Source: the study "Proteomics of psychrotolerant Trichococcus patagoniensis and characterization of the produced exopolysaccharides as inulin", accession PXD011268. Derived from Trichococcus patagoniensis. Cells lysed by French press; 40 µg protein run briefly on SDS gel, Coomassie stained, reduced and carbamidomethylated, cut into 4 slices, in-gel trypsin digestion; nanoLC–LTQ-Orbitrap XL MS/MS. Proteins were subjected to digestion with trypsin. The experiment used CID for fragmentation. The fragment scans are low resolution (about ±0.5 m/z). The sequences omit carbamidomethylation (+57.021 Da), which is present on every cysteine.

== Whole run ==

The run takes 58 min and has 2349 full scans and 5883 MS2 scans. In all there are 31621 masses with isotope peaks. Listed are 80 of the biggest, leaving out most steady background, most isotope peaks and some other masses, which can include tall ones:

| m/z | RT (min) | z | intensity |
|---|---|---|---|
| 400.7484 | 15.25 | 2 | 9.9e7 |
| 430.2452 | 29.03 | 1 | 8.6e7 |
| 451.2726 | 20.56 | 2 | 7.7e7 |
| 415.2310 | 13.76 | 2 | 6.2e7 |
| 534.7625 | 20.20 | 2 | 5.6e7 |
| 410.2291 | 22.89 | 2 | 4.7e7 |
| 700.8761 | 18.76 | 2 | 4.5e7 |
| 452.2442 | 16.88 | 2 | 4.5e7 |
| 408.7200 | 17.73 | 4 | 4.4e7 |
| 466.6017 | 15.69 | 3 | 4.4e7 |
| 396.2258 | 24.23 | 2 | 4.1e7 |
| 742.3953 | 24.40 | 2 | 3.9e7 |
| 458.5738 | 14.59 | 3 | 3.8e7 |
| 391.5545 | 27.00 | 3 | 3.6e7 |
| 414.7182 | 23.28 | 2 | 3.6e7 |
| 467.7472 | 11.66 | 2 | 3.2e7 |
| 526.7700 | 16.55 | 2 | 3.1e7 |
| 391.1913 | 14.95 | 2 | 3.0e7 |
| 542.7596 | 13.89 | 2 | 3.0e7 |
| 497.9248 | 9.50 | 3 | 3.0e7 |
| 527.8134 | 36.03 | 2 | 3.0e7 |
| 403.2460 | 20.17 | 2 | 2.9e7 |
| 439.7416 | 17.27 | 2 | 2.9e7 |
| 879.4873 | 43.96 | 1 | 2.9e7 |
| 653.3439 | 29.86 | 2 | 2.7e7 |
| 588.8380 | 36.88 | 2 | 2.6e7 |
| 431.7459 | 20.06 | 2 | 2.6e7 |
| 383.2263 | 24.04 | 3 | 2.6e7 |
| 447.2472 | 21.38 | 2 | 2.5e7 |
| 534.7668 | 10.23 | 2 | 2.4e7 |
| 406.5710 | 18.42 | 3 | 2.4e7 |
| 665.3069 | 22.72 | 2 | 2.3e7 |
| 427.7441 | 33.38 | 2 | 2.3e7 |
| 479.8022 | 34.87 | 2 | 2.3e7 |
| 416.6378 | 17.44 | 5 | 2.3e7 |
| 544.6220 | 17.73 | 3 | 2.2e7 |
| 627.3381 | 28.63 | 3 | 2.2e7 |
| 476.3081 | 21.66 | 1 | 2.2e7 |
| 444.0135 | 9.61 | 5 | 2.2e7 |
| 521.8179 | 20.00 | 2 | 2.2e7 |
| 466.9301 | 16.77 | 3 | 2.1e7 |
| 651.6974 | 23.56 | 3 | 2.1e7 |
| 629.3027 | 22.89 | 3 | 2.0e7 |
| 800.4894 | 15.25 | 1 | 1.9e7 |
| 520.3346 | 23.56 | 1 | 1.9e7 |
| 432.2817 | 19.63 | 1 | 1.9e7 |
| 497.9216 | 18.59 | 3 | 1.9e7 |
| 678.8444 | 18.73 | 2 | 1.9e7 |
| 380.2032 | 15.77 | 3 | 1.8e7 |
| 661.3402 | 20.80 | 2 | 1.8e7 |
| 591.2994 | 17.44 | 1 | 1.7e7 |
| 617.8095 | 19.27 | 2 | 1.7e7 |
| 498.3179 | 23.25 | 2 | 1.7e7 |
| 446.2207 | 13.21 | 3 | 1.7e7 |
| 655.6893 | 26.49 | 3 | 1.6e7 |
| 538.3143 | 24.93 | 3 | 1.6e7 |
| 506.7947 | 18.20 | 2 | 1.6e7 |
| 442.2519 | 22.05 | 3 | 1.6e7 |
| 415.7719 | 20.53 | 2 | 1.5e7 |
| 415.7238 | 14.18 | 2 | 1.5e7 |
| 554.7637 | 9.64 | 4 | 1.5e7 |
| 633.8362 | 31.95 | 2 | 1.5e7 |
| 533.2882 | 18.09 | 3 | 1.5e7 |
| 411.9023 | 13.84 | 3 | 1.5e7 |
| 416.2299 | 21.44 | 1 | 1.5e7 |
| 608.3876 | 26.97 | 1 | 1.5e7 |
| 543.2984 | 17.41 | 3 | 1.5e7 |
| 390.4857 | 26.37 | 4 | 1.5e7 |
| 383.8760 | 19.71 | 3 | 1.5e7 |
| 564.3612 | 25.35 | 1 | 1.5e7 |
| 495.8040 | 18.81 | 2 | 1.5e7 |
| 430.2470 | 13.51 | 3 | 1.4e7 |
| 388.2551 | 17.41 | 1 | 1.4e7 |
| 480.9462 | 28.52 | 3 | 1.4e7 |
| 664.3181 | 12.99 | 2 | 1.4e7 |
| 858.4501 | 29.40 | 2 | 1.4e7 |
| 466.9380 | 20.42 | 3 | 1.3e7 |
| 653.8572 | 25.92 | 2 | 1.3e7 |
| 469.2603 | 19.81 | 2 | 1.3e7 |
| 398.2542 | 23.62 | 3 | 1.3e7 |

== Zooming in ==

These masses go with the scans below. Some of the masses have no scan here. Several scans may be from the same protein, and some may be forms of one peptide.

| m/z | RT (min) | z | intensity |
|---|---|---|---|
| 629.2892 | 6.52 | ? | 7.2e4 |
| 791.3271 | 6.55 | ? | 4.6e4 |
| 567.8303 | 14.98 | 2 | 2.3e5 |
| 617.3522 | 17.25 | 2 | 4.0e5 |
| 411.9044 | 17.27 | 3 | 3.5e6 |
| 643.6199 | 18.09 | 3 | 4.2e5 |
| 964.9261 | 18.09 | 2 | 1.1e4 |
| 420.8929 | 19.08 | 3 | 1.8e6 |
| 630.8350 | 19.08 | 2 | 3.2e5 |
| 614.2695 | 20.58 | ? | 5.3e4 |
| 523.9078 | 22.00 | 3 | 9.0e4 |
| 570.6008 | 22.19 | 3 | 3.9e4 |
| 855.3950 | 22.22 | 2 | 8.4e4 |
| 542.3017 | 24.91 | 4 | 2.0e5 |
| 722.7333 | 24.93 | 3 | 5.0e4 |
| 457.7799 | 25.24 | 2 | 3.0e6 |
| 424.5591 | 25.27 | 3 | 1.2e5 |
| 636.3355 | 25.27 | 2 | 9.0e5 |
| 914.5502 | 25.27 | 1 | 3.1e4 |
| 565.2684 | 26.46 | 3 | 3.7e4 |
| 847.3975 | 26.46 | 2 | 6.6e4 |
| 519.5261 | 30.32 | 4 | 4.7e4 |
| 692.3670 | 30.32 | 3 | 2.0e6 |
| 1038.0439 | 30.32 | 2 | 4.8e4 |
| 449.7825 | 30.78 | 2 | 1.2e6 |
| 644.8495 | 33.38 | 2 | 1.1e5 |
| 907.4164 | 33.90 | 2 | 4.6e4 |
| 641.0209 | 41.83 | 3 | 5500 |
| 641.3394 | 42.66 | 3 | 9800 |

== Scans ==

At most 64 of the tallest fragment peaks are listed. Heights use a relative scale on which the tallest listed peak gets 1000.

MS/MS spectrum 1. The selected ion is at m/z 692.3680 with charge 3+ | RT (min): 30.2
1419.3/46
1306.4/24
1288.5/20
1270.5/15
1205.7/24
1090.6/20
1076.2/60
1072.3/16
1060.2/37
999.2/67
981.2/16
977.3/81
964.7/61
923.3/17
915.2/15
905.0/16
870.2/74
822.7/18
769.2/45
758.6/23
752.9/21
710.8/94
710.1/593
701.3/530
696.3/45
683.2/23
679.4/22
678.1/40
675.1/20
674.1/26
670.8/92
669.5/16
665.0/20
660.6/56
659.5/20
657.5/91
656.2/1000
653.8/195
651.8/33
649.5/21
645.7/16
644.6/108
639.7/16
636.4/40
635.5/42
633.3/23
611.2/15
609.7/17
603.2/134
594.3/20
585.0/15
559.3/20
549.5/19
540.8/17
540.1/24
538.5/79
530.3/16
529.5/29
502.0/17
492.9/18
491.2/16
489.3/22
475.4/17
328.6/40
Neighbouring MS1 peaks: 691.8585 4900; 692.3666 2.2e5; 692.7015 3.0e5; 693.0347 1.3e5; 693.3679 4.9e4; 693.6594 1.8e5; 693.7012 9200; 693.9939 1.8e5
Sequence: TFEDRGTGIVETLPGAAGGVK 0.99
Source protein: Purine operon repressor PurR (C8U37_10353, A0A2T5IPD0)
Matched peaks: 328.6 = y8++, 529.5 = b10-H2O++, 538.5 = b10++, 603.2 = b11++, 644.6 = b12-H2O++, 653.8 = b12++, 656.2 = y8, 678.1 = a6, 701.3 = b13-H2O++, 710.1 = b13++, 758.6 = b14++, 769.2 = y9, 870.2 = y10, 964.7 = b20++, 977.3 = b9, 999.2 = y11, 1076.2 = b10, 1306.4 = b12, 1419.3 = b13

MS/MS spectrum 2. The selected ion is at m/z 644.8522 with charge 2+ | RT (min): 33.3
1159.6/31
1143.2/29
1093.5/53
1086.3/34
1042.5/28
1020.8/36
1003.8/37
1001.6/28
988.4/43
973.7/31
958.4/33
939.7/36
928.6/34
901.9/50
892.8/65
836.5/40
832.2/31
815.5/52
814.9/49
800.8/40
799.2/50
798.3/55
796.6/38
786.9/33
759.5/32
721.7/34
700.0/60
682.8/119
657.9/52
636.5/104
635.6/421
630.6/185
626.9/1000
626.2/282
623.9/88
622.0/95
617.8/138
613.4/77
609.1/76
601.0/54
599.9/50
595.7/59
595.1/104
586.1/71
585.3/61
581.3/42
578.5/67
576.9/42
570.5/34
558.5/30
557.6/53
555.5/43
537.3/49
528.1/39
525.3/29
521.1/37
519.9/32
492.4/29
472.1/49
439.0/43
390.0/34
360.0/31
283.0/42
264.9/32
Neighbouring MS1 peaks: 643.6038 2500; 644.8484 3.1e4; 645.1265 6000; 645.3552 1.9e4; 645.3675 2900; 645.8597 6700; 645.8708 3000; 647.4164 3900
Sequence: no reliable match

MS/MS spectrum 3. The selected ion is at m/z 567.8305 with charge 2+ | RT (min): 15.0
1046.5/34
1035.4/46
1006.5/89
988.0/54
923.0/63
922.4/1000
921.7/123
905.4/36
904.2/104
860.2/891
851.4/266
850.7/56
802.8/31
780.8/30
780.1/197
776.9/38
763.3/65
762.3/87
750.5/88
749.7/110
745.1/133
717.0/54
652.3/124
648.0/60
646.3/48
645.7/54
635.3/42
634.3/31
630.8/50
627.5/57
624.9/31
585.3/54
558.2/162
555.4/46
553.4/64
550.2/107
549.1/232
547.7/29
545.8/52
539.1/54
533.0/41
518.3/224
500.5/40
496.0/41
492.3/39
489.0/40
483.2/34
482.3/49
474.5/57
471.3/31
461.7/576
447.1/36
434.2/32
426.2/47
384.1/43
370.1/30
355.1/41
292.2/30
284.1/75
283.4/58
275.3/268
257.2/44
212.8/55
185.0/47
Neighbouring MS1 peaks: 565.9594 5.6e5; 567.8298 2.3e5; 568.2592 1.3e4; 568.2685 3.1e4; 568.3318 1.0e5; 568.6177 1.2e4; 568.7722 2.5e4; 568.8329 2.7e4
Sequence: VIAAQYVDKK 0.99
Source protein: Purine operon repressor PurR (C8U37_10353, A0A2T5IPD0)
Matched peaks: 185.0 = a2, 275.3 = y2, 284.1 = b3, 355.1 = b4, 461.7 = y8++, 518.3 = y9++, 634.3 = y5-H2O, 646.3 = b6, 652.3 = y5, 745.1 = b7, 762.3 = y6-H2O, 780.1 = y6, 851.4 = y7, 860.2 = b8, 904.2 = y8-H2O, 922.4 = y8, 1035.4 = y9

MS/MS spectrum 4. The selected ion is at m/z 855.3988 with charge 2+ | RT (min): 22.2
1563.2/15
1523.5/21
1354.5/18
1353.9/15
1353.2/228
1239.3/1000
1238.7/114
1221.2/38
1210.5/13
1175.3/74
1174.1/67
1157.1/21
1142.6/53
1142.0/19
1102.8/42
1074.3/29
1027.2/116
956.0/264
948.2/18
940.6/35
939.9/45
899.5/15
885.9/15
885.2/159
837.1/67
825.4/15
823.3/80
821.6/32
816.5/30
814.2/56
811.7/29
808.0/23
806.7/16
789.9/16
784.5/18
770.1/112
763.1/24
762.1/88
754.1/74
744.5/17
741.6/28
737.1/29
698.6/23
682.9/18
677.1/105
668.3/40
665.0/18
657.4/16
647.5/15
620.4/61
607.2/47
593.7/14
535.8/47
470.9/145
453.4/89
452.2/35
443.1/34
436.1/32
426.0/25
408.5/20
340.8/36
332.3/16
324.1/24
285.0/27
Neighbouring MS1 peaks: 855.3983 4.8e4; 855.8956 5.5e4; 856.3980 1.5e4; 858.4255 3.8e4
Sequence: SVGLNPDAADYAGM[+15.9949]NAK 0.99
Source protein: Nucleoside ABC transporter membrane protein (C8U37_10730, A0A2T5ILH5)
Matched peaks: 470.9 = b5, 607.2 = y6, 677.1 = y13++, 737.1 = b8-NH3, 754.1 = b8, 762.1 = y15++, 770.1 = y7, 808.0 = b9-NH3, 811.7 = y16++, 885.2 = y8, 956.0 = y9, 1027.2 = y10, 1221.2 = y12-H2O, 1239.3 = y12, 1353.2 = y13, 1523.5 = y15

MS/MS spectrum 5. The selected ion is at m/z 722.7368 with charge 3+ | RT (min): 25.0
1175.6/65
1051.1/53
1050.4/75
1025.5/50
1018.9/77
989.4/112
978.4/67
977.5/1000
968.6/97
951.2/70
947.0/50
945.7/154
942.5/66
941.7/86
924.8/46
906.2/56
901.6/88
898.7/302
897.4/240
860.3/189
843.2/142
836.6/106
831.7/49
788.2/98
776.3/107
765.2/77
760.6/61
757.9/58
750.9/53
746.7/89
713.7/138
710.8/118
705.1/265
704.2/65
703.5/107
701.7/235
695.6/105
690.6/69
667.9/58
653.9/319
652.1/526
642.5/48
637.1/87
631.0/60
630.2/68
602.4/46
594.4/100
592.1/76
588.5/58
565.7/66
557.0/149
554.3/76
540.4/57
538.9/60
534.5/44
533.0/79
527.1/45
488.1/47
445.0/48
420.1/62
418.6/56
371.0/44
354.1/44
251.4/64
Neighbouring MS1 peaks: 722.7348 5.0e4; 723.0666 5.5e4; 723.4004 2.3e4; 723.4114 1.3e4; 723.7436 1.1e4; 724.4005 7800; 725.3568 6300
Sequence: VIAAQYVDKKVDAVM[+15.9949]TVATK 0.99
Source protein: Purine operon repressor PurR (C8U37_10353, A0A2T5IPD0)
Matched peaks: 652.1 = y18+++, 653.9 = y12++, 701.7 = b13++, 750.9 = b14++, 836.6 = y8, 860.3 = b8, 897.4 = y16-H2O++, 924.8 = b17++, 968.6 = y18-H2O++, 977.5 = y18++, 1050.4 = y10

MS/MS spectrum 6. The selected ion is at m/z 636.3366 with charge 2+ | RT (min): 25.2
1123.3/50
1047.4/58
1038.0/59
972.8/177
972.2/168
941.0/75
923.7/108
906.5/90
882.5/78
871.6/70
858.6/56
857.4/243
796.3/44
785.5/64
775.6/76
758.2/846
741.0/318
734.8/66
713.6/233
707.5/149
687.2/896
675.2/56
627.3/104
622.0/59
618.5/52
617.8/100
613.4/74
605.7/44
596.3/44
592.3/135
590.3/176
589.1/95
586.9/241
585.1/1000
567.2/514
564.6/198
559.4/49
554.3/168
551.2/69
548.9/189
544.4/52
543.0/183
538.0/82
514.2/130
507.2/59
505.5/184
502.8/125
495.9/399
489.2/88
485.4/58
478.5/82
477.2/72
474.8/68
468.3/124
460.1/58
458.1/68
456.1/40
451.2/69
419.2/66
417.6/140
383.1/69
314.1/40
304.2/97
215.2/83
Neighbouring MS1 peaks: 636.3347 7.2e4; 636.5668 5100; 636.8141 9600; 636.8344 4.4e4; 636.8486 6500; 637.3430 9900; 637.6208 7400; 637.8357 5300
Sequence: SVLTLAPDNGER 0.99
Source protein: Cysteine synthase (C8U37_10336, A0A2T5IP97)
Matched peaks: 304.2 = y2, 383.1 = b4-H2O, 458.1 = y4-NH3, 514.2 = b5, 567.2 = b6-H2O, 585.1 = b6, 590.3 = y5, 627.3 = precursor-H2O++, 687.2 = y6, 758.2 = y7, 972.2 = y9

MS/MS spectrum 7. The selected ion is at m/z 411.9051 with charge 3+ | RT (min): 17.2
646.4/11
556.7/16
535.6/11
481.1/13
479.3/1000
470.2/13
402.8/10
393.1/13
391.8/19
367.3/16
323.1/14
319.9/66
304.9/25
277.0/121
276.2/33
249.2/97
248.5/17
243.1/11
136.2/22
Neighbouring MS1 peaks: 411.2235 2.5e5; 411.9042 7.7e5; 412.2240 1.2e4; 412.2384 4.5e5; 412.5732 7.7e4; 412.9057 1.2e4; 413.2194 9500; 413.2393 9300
Sequence: YIPTITKGNAR 0.90
Source protein: Purine operon repressor PurR (C8U37_10353, A0A2T5IPD0)
Matched peaks: 249.2 = a2, 277.0 = b2, 319.9 = y9+++, 479.3 = y9++

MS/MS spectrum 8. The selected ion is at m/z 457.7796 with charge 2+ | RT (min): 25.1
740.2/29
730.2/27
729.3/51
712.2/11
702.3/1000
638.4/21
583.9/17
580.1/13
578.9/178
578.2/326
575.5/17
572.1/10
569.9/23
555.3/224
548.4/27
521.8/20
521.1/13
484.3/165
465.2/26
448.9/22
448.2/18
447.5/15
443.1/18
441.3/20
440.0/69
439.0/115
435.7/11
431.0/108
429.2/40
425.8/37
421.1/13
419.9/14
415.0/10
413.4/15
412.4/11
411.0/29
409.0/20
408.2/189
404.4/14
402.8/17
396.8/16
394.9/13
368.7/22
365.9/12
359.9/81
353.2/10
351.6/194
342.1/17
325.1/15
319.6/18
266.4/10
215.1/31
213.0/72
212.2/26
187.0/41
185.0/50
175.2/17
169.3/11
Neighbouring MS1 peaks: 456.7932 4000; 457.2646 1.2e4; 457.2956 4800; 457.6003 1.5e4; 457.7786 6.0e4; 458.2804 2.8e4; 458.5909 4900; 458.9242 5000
Sequence: VLM[+15.9949]APVLR 0.99
Source protein: Uncharacterized protein (AIM24 family) (C8U37_11827, A0A2T5IEH8)
Matched peaks: 185.0 = a2, 213.0 = b2, 351.6 = y6++, 359.9 = b3, 408.2 = y7++, 431.0 = b4, 484.3 = y4, 555.3 = y5, 702.3 = y6, 740.2 = b7

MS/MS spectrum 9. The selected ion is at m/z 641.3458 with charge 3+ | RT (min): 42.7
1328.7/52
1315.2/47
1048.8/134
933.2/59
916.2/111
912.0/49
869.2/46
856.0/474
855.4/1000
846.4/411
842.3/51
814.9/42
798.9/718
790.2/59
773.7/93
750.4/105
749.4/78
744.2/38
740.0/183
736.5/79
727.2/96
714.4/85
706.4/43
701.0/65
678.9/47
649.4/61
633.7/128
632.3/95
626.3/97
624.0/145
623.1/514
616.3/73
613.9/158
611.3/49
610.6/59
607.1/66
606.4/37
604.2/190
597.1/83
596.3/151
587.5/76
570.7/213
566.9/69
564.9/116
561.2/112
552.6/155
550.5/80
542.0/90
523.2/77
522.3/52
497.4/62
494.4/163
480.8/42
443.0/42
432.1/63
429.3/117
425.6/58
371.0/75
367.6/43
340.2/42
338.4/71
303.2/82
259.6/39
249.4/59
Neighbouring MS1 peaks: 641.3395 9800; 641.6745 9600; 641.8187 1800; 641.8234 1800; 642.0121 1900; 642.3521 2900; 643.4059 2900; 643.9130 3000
Sequence: VLIVDDFLKGGGTIN[+0.9840]GM[+15.9949]R 0.95
Source protein: Purine operon repressor PurR (C8U37_10353, A0A2T5IPD0)
Matched peaks: 494.4 = y4, 542.0 = b10-H2O++, 561.2 = y11++, 649.4 = b13-H2O++, 749.4 = y14++, 798.9 = y15++, 846.4 = y16-H2O++, 855.4 = y16++, 912.0 = y17++

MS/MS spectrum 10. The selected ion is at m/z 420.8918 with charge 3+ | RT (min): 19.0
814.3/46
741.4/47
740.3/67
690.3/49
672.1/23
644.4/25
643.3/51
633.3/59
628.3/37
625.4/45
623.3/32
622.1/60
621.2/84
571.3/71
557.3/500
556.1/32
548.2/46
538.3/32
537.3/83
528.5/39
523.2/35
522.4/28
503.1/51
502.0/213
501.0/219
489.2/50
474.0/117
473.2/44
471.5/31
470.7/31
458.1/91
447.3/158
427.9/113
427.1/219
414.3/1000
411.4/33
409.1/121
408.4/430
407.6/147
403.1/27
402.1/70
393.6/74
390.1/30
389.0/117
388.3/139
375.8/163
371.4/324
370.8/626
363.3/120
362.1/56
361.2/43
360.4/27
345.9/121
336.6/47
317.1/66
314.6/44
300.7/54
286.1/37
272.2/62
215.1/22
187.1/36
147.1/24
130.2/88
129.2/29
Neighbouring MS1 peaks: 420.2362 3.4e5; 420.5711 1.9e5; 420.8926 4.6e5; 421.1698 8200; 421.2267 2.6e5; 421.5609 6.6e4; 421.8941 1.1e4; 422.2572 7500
Sequence: AKEELGWTAQK 0.99
Source protein: UDP-glucose 4-epimerase (C8U37_102143, A0A2T5IQG9)
Matched peaks: 130.2 = y1-NH3, 147.1 = y1, 286.1 = b5++, 317.1 = y5++, 345.9 = y6++, 407.6 = b7++, 447.3 = y4, 458.1 = b4 or b8++, 571.3 = b5, 628.3 = b6, 633.3 = y5, 690.3 = y6, 814.3 = b7

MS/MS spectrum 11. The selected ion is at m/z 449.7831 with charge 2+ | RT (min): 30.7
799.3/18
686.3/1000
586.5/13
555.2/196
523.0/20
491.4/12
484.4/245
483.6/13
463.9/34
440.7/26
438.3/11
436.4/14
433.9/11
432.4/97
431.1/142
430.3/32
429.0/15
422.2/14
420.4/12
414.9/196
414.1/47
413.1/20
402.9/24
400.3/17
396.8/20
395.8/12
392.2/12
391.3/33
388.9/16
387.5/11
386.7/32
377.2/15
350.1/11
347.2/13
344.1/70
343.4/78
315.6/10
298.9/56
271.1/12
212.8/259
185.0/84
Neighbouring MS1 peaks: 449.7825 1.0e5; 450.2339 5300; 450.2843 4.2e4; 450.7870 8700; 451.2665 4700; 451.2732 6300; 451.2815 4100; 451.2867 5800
Against scan 8, the neutral mass is about 15.99 Da lighter. Recurring here: that scan's b2, y4 and y5. Moved by the same mass: that scan's b3 to 344.1, b4 to 414.9, y6 to 686.3.
Sequence: VLMAPVLR 0.99
Source protein: Uncharacterized protein (AIM24 family) (C8U37_11827, A0A2T5IEH8)
Matched peaks: 185.0 = a2, 212.8 = b2, 344.1 = b3, 414.9 = b4, 440.7 = precursor-H2O++, 484.4 = y4, 555.2 = y5, 686.3 = y6

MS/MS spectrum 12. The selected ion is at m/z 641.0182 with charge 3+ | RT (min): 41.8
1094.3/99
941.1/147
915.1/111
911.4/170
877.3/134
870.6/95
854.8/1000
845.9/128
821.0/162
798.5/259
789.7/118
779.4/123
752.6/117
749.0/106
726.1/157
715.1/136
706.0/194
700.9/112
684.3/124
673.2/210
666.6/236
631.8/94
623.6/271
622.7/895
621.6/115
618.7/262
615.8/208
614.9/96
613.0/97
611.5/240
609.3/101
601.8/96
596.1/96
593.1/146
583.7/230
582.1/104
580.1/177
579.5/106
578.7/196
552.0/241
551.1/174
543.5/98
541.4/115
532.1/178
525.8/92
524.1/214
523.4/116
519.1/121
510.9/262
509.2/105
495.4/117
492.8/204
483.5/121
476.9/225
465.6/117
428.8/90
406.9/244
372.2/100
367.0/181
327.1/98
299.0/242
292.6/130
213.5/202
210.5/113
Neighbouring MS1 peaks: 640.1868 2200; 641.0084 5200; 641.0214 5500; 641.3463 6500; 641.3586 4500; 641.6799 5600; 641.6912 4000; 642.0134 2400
Sequence: VLIVDDFLKGGGTINGM[+15.9949]R 0.90
Source protein: Purine operon repressor PurR (C8U37_10353, A0A2T5IPD0)
Matched peaks: 551.1 = b10++, 715.1 = b14++, 749.0 = y14++, 798.5 = y15++, 854.8 = y16++

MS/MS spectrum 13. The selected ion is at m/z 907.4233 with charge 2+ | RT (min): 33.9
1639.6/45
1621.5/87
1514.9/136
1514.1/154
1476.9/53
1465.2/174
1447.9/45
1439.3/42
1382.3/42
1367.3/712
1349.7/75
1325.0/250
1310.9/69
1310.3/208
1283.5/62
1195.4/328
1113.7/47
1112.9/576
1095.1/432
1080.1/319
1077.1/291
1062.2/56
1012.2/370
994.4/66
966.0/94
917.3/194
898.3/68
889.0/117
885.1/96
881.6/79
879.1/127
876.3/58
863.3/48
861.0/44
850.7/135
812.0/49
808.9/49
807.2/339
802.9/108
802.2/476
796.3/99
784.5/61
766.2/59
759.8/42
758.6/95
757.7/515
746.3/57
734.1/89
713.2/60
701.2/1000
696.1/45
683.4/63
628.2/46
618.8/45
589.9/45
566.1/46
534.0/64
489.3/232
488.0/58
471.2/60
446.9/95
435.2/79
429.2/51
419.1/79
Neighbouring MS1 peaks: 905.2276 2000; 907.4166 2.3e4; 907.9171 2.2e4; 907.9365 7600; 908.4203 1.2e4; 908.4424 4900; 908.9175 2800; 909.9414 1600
Sequence: LSVFGDDYDTPDGTGVR 0.99
Source protein: UDP-glucose 4-epimerase (C8U37_102143, A0A2T5IQG9)
Matched peaks: 419.1 = a4, 429.2 = b4-H2O, 446.9 = b4, 471.2 = y5-H2O, 489.3 = y5, 701.2 = y7, 734.1 = b7, 757.7 = y14++, 802.2 = y8, 807.2 = y15++, 850.7 = y16++, 879.1 = b8-H2O, 898.3 = precursor-H2O++, 917.3 = y9, 994.4 = b9-H2O, 1012.2 = b9, 1062.2 = y10-H2O, 1080.1 = y10, 1195.4 = y11, 1310.3 = y12, 1367.3 = y13, 1382.3 = b13, 1621.5 = b16-H2O, 1639.6 = b16

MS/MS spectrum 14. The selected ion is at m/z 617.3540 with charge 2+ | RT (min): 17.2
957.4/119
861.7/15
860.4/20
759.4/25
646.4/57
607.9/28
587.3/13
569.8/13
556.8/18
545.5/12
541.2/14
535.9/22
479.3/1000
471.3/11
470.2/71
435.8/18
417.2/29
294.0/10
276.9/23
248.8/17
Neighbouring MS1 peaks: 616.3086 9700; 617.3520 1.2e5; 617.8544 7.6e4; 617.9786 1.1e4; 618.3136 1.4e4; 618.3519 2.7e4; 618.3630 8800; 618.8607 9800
Sequence: YIPTITKGNAR 0.99
Source protein: Purine operon repressor PurR (C8U37_10353, A0A2T5IPD0)
Matched peaks: 417.2 = y4, 470.2 = y9-H2O++, 479.3 = y9++, 535.9 = y10++, 646.4 = y6, 759.4 = y7, 957.4 = y9

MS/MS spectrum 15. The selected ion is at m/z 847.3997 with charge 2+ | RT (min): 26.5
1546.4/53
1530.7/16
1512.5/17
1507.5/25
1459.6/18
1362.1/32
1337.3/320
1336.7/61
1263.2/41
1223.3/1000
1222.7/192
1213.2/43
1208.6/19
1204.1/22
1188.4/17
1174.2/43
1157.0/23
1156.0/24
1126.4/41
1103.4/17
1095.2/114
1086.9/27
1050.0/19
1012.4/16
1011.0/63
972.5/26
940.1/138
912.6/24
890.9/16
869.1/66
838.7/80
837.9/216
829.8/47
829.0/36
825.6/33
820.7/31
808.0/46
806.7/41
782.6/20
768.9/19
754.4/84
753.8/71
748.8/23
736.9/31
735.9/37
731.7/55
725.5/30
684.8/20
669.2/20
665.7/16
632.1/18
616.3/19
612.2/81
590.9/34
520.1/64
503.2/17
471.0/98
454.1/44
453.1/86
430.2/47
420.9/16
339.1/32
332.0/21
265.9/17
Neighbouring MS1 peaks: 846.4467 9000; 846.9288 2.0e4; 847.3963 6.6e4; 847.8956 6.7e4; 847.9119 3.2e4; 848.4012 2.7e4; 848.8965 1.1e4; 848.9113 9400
Relative to scan 4, this peptide measures about 16.00 Da lighter. Recurring here: that scan's b5. Moved by the same mass: that scan's y6 to 590.9, y8 to 869.1, y12 to 1223.3, y13 to 1337.3, y15 to 1507.5.
Sequence: SVGLNPDAADYAGMNAK 0.99
Source protein: Nucleoside ABC transporter membrane protein (C8U37_10730, A0A2T5ILH5)
Matched peaks: 332.0 = y3, 339.1 = b4-H2O, 453.1 = b5-H2O, 471.0 = b5, 520.1 = y5, 590.9 = y6, 612.2 = y12++, 725.5 = y14++, 754.4 = y15++ or y7, 869.1 = y8, 940.1 = y9 or b10, 1126.4 = y11, 1174.2 = b12, 1213.2 = b13-H2O, 1223.3 = y12, 1337.3 = y13, 1507.5 = y15

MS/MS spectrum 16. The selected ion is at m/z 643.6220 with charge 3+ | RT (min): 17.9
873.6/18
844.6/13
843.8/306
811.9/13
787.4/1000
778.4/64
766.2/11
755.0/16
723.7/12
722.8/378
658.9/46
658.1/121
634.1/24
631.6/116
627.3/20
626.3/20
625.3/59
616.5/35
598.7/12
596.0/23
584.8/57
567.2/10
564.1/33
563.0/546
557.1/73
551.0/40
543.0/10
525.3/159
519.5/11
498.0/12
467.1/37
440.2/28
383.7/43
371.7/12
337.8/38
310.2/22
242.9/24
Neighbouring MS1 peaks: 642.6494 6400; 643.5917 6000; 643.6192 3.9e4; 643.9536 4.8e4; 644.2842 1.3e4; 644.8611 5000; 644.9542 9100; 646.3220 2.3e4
Sequence: EIIEEM[+15.9949]CEIM[+15.9949]NSKDR 0.99
Source protein: Purine operon repressor PurR (C8U37_10353, A0A2T5IPD0)
Matched peaks: 310.2 = y5++, 383.7 = y6++, 440.2 = y7++, 525.3 = y12+++, 563.0 = y13+++, 584.8 = y9++, 658.1 = y10++, 722.8 = y11++, 778.4 = y12-H2O++, 787.4 = y12++, 843.8 = y13++

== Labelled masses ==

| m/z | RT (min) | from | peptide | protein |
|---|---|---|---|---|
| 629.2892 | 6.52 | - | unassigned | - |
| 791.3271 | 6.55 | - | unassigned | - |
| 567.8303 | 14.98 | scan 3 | VIAAQYVDKK | Purine operon repressor PurR (A0A2T5IPD0) |
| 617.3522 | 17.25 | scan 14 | YIPTITKGNAR | Purine operon repressor PurR (A0A2T5IPD0) |
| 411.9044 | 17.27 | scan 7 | YIPTITKGNAR | Purine operon repressor PurR (A0A2T5IPD0) |
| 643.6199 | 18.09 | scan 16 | EIIEEM[+15.9949]CEIM[+15.9949]NSKDR | Purine operon repressor PurR (A0A2T5IPD0) |
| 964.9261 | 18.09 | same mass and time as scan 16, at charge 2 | EIIEEM[+15.9949]CEIM[+15.9949]NSKDR | Purine operon repressor PurR (A0A2T5IPD0) |
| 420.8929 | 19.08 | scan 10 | AKEELGWTAQK | UDP-glucose 4-epimerase (A0A2T5IQG9) |
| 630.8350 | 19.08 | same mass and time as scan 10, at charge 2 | AKEELGWTAQK | UDP-glucose 4-epimerase (A0A2T5IQG9) |
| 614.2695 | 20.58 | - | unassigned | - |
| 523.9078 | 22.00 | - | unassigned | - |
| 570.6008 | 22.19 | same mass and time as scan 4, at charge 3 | SVGLNPDAADYAGM[+15.9949]NAK | Nucleoside ABC transporter membrane protein (A0A2T5ILH5) |
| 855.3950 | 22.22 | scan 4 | SVGLNPDAADYAGM[+15.9949]NAK | Nucleoside ABC transporter membrane protein (A0A2T5ILH5) |
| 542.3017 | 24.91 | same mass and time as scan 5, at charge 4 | VIAAQYVDKKVDAVM[+15.9949]TVATK | Purine operon repressor PurR (A0A2T5IPD0) |
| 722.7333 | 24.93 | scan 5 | VIAAQYVDKKVDAVM[+15.9949]TVATK | Purine operon repressor PurR (A0A2T5IPD0) |
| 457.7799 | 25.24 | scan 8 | VLM[+15.9949]APVLR | Uncharacterized protein (AIM24 family) (A0A2T5IEH8) |
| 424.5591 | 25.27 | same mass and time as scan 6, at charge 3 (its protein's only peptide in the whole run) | SVLTLAPDNGER | Cysteine synthase (A0A2T5IP97) (rests on one peptide) |
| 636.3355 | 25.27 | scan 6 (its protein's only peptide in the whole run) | SVLTLAPDNGER | Cysteine synthase (A0A2T5IP97) (rests on one peptide) |
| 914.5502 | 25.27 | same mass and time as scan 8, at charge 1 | VLM[+15.9949]APVLR | Uncharacterized protein (AIM24 family) (A0A2T5IEH8) |
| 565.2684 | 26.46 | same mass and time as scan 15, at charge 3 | SVGLNPDAADYAGMNAK | Nucleoside ABC transporter membrane protein (A0A2T5ILH5) |
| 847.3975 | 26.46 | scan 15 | SVGLNPDAADYAGMNAK | Nucleoside ABC transporter membrane protein (A0A2T5ILH5) |
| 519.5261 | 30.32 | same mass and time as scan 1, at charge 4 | TFEDRGTGIVETLPGAAGGVK | Purine operon repressor PurR (A0A2T5IPD0) |
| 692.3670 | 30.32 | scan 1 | TFEDRGTGIVETLPGAAGGVK | Purine operon repressor PurR (A0A2T5IPD0) |
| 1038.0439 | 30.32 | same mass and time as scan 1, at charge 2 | TFEDRGTGIVETLPGAAGGVK | Purine operon repressor PurR (A0A2T5IPD0) |
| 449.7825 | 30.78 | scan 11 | VLMAPVLR | Uncharacterized protein (AIM24 family) (A0A2T5IEH8) |
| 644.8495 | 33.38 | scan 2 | unassigned | - |
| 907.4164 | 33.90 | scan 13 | LSVFGDDYDTPDGTGVR | UDP-glucose 4-epimerase (A0A2T5IQG9) |
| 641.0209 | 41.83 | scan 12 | VLIVDDFLKGGGTINGM[+15.9949]R | Purine operon repressor PurR (A0A2T5IPD0) |
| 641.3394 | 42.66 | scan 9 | VLIVDDFLKGGGTIN[+0.9840]GM[+15.9949]R | Purine operon repressor PurR (A0A2T5IPD0) |

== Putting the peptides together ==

- Scans 1, 3, 5, 7, 9, 12, 14 and 16: 6 peptides of Purine operon repressor PurR (C8U37_10353, A0A2T5IPD0). These scans cover residues 50-96, 121-140 and 199-216 of its 275 residues.
- Scans 10 and 13: 2 peptides of UDP-glucose 4-epimerase (C8U37_102143, A0A2T5IQG9). These scans cover residues 214-230 and 305-315 of its 337 residues.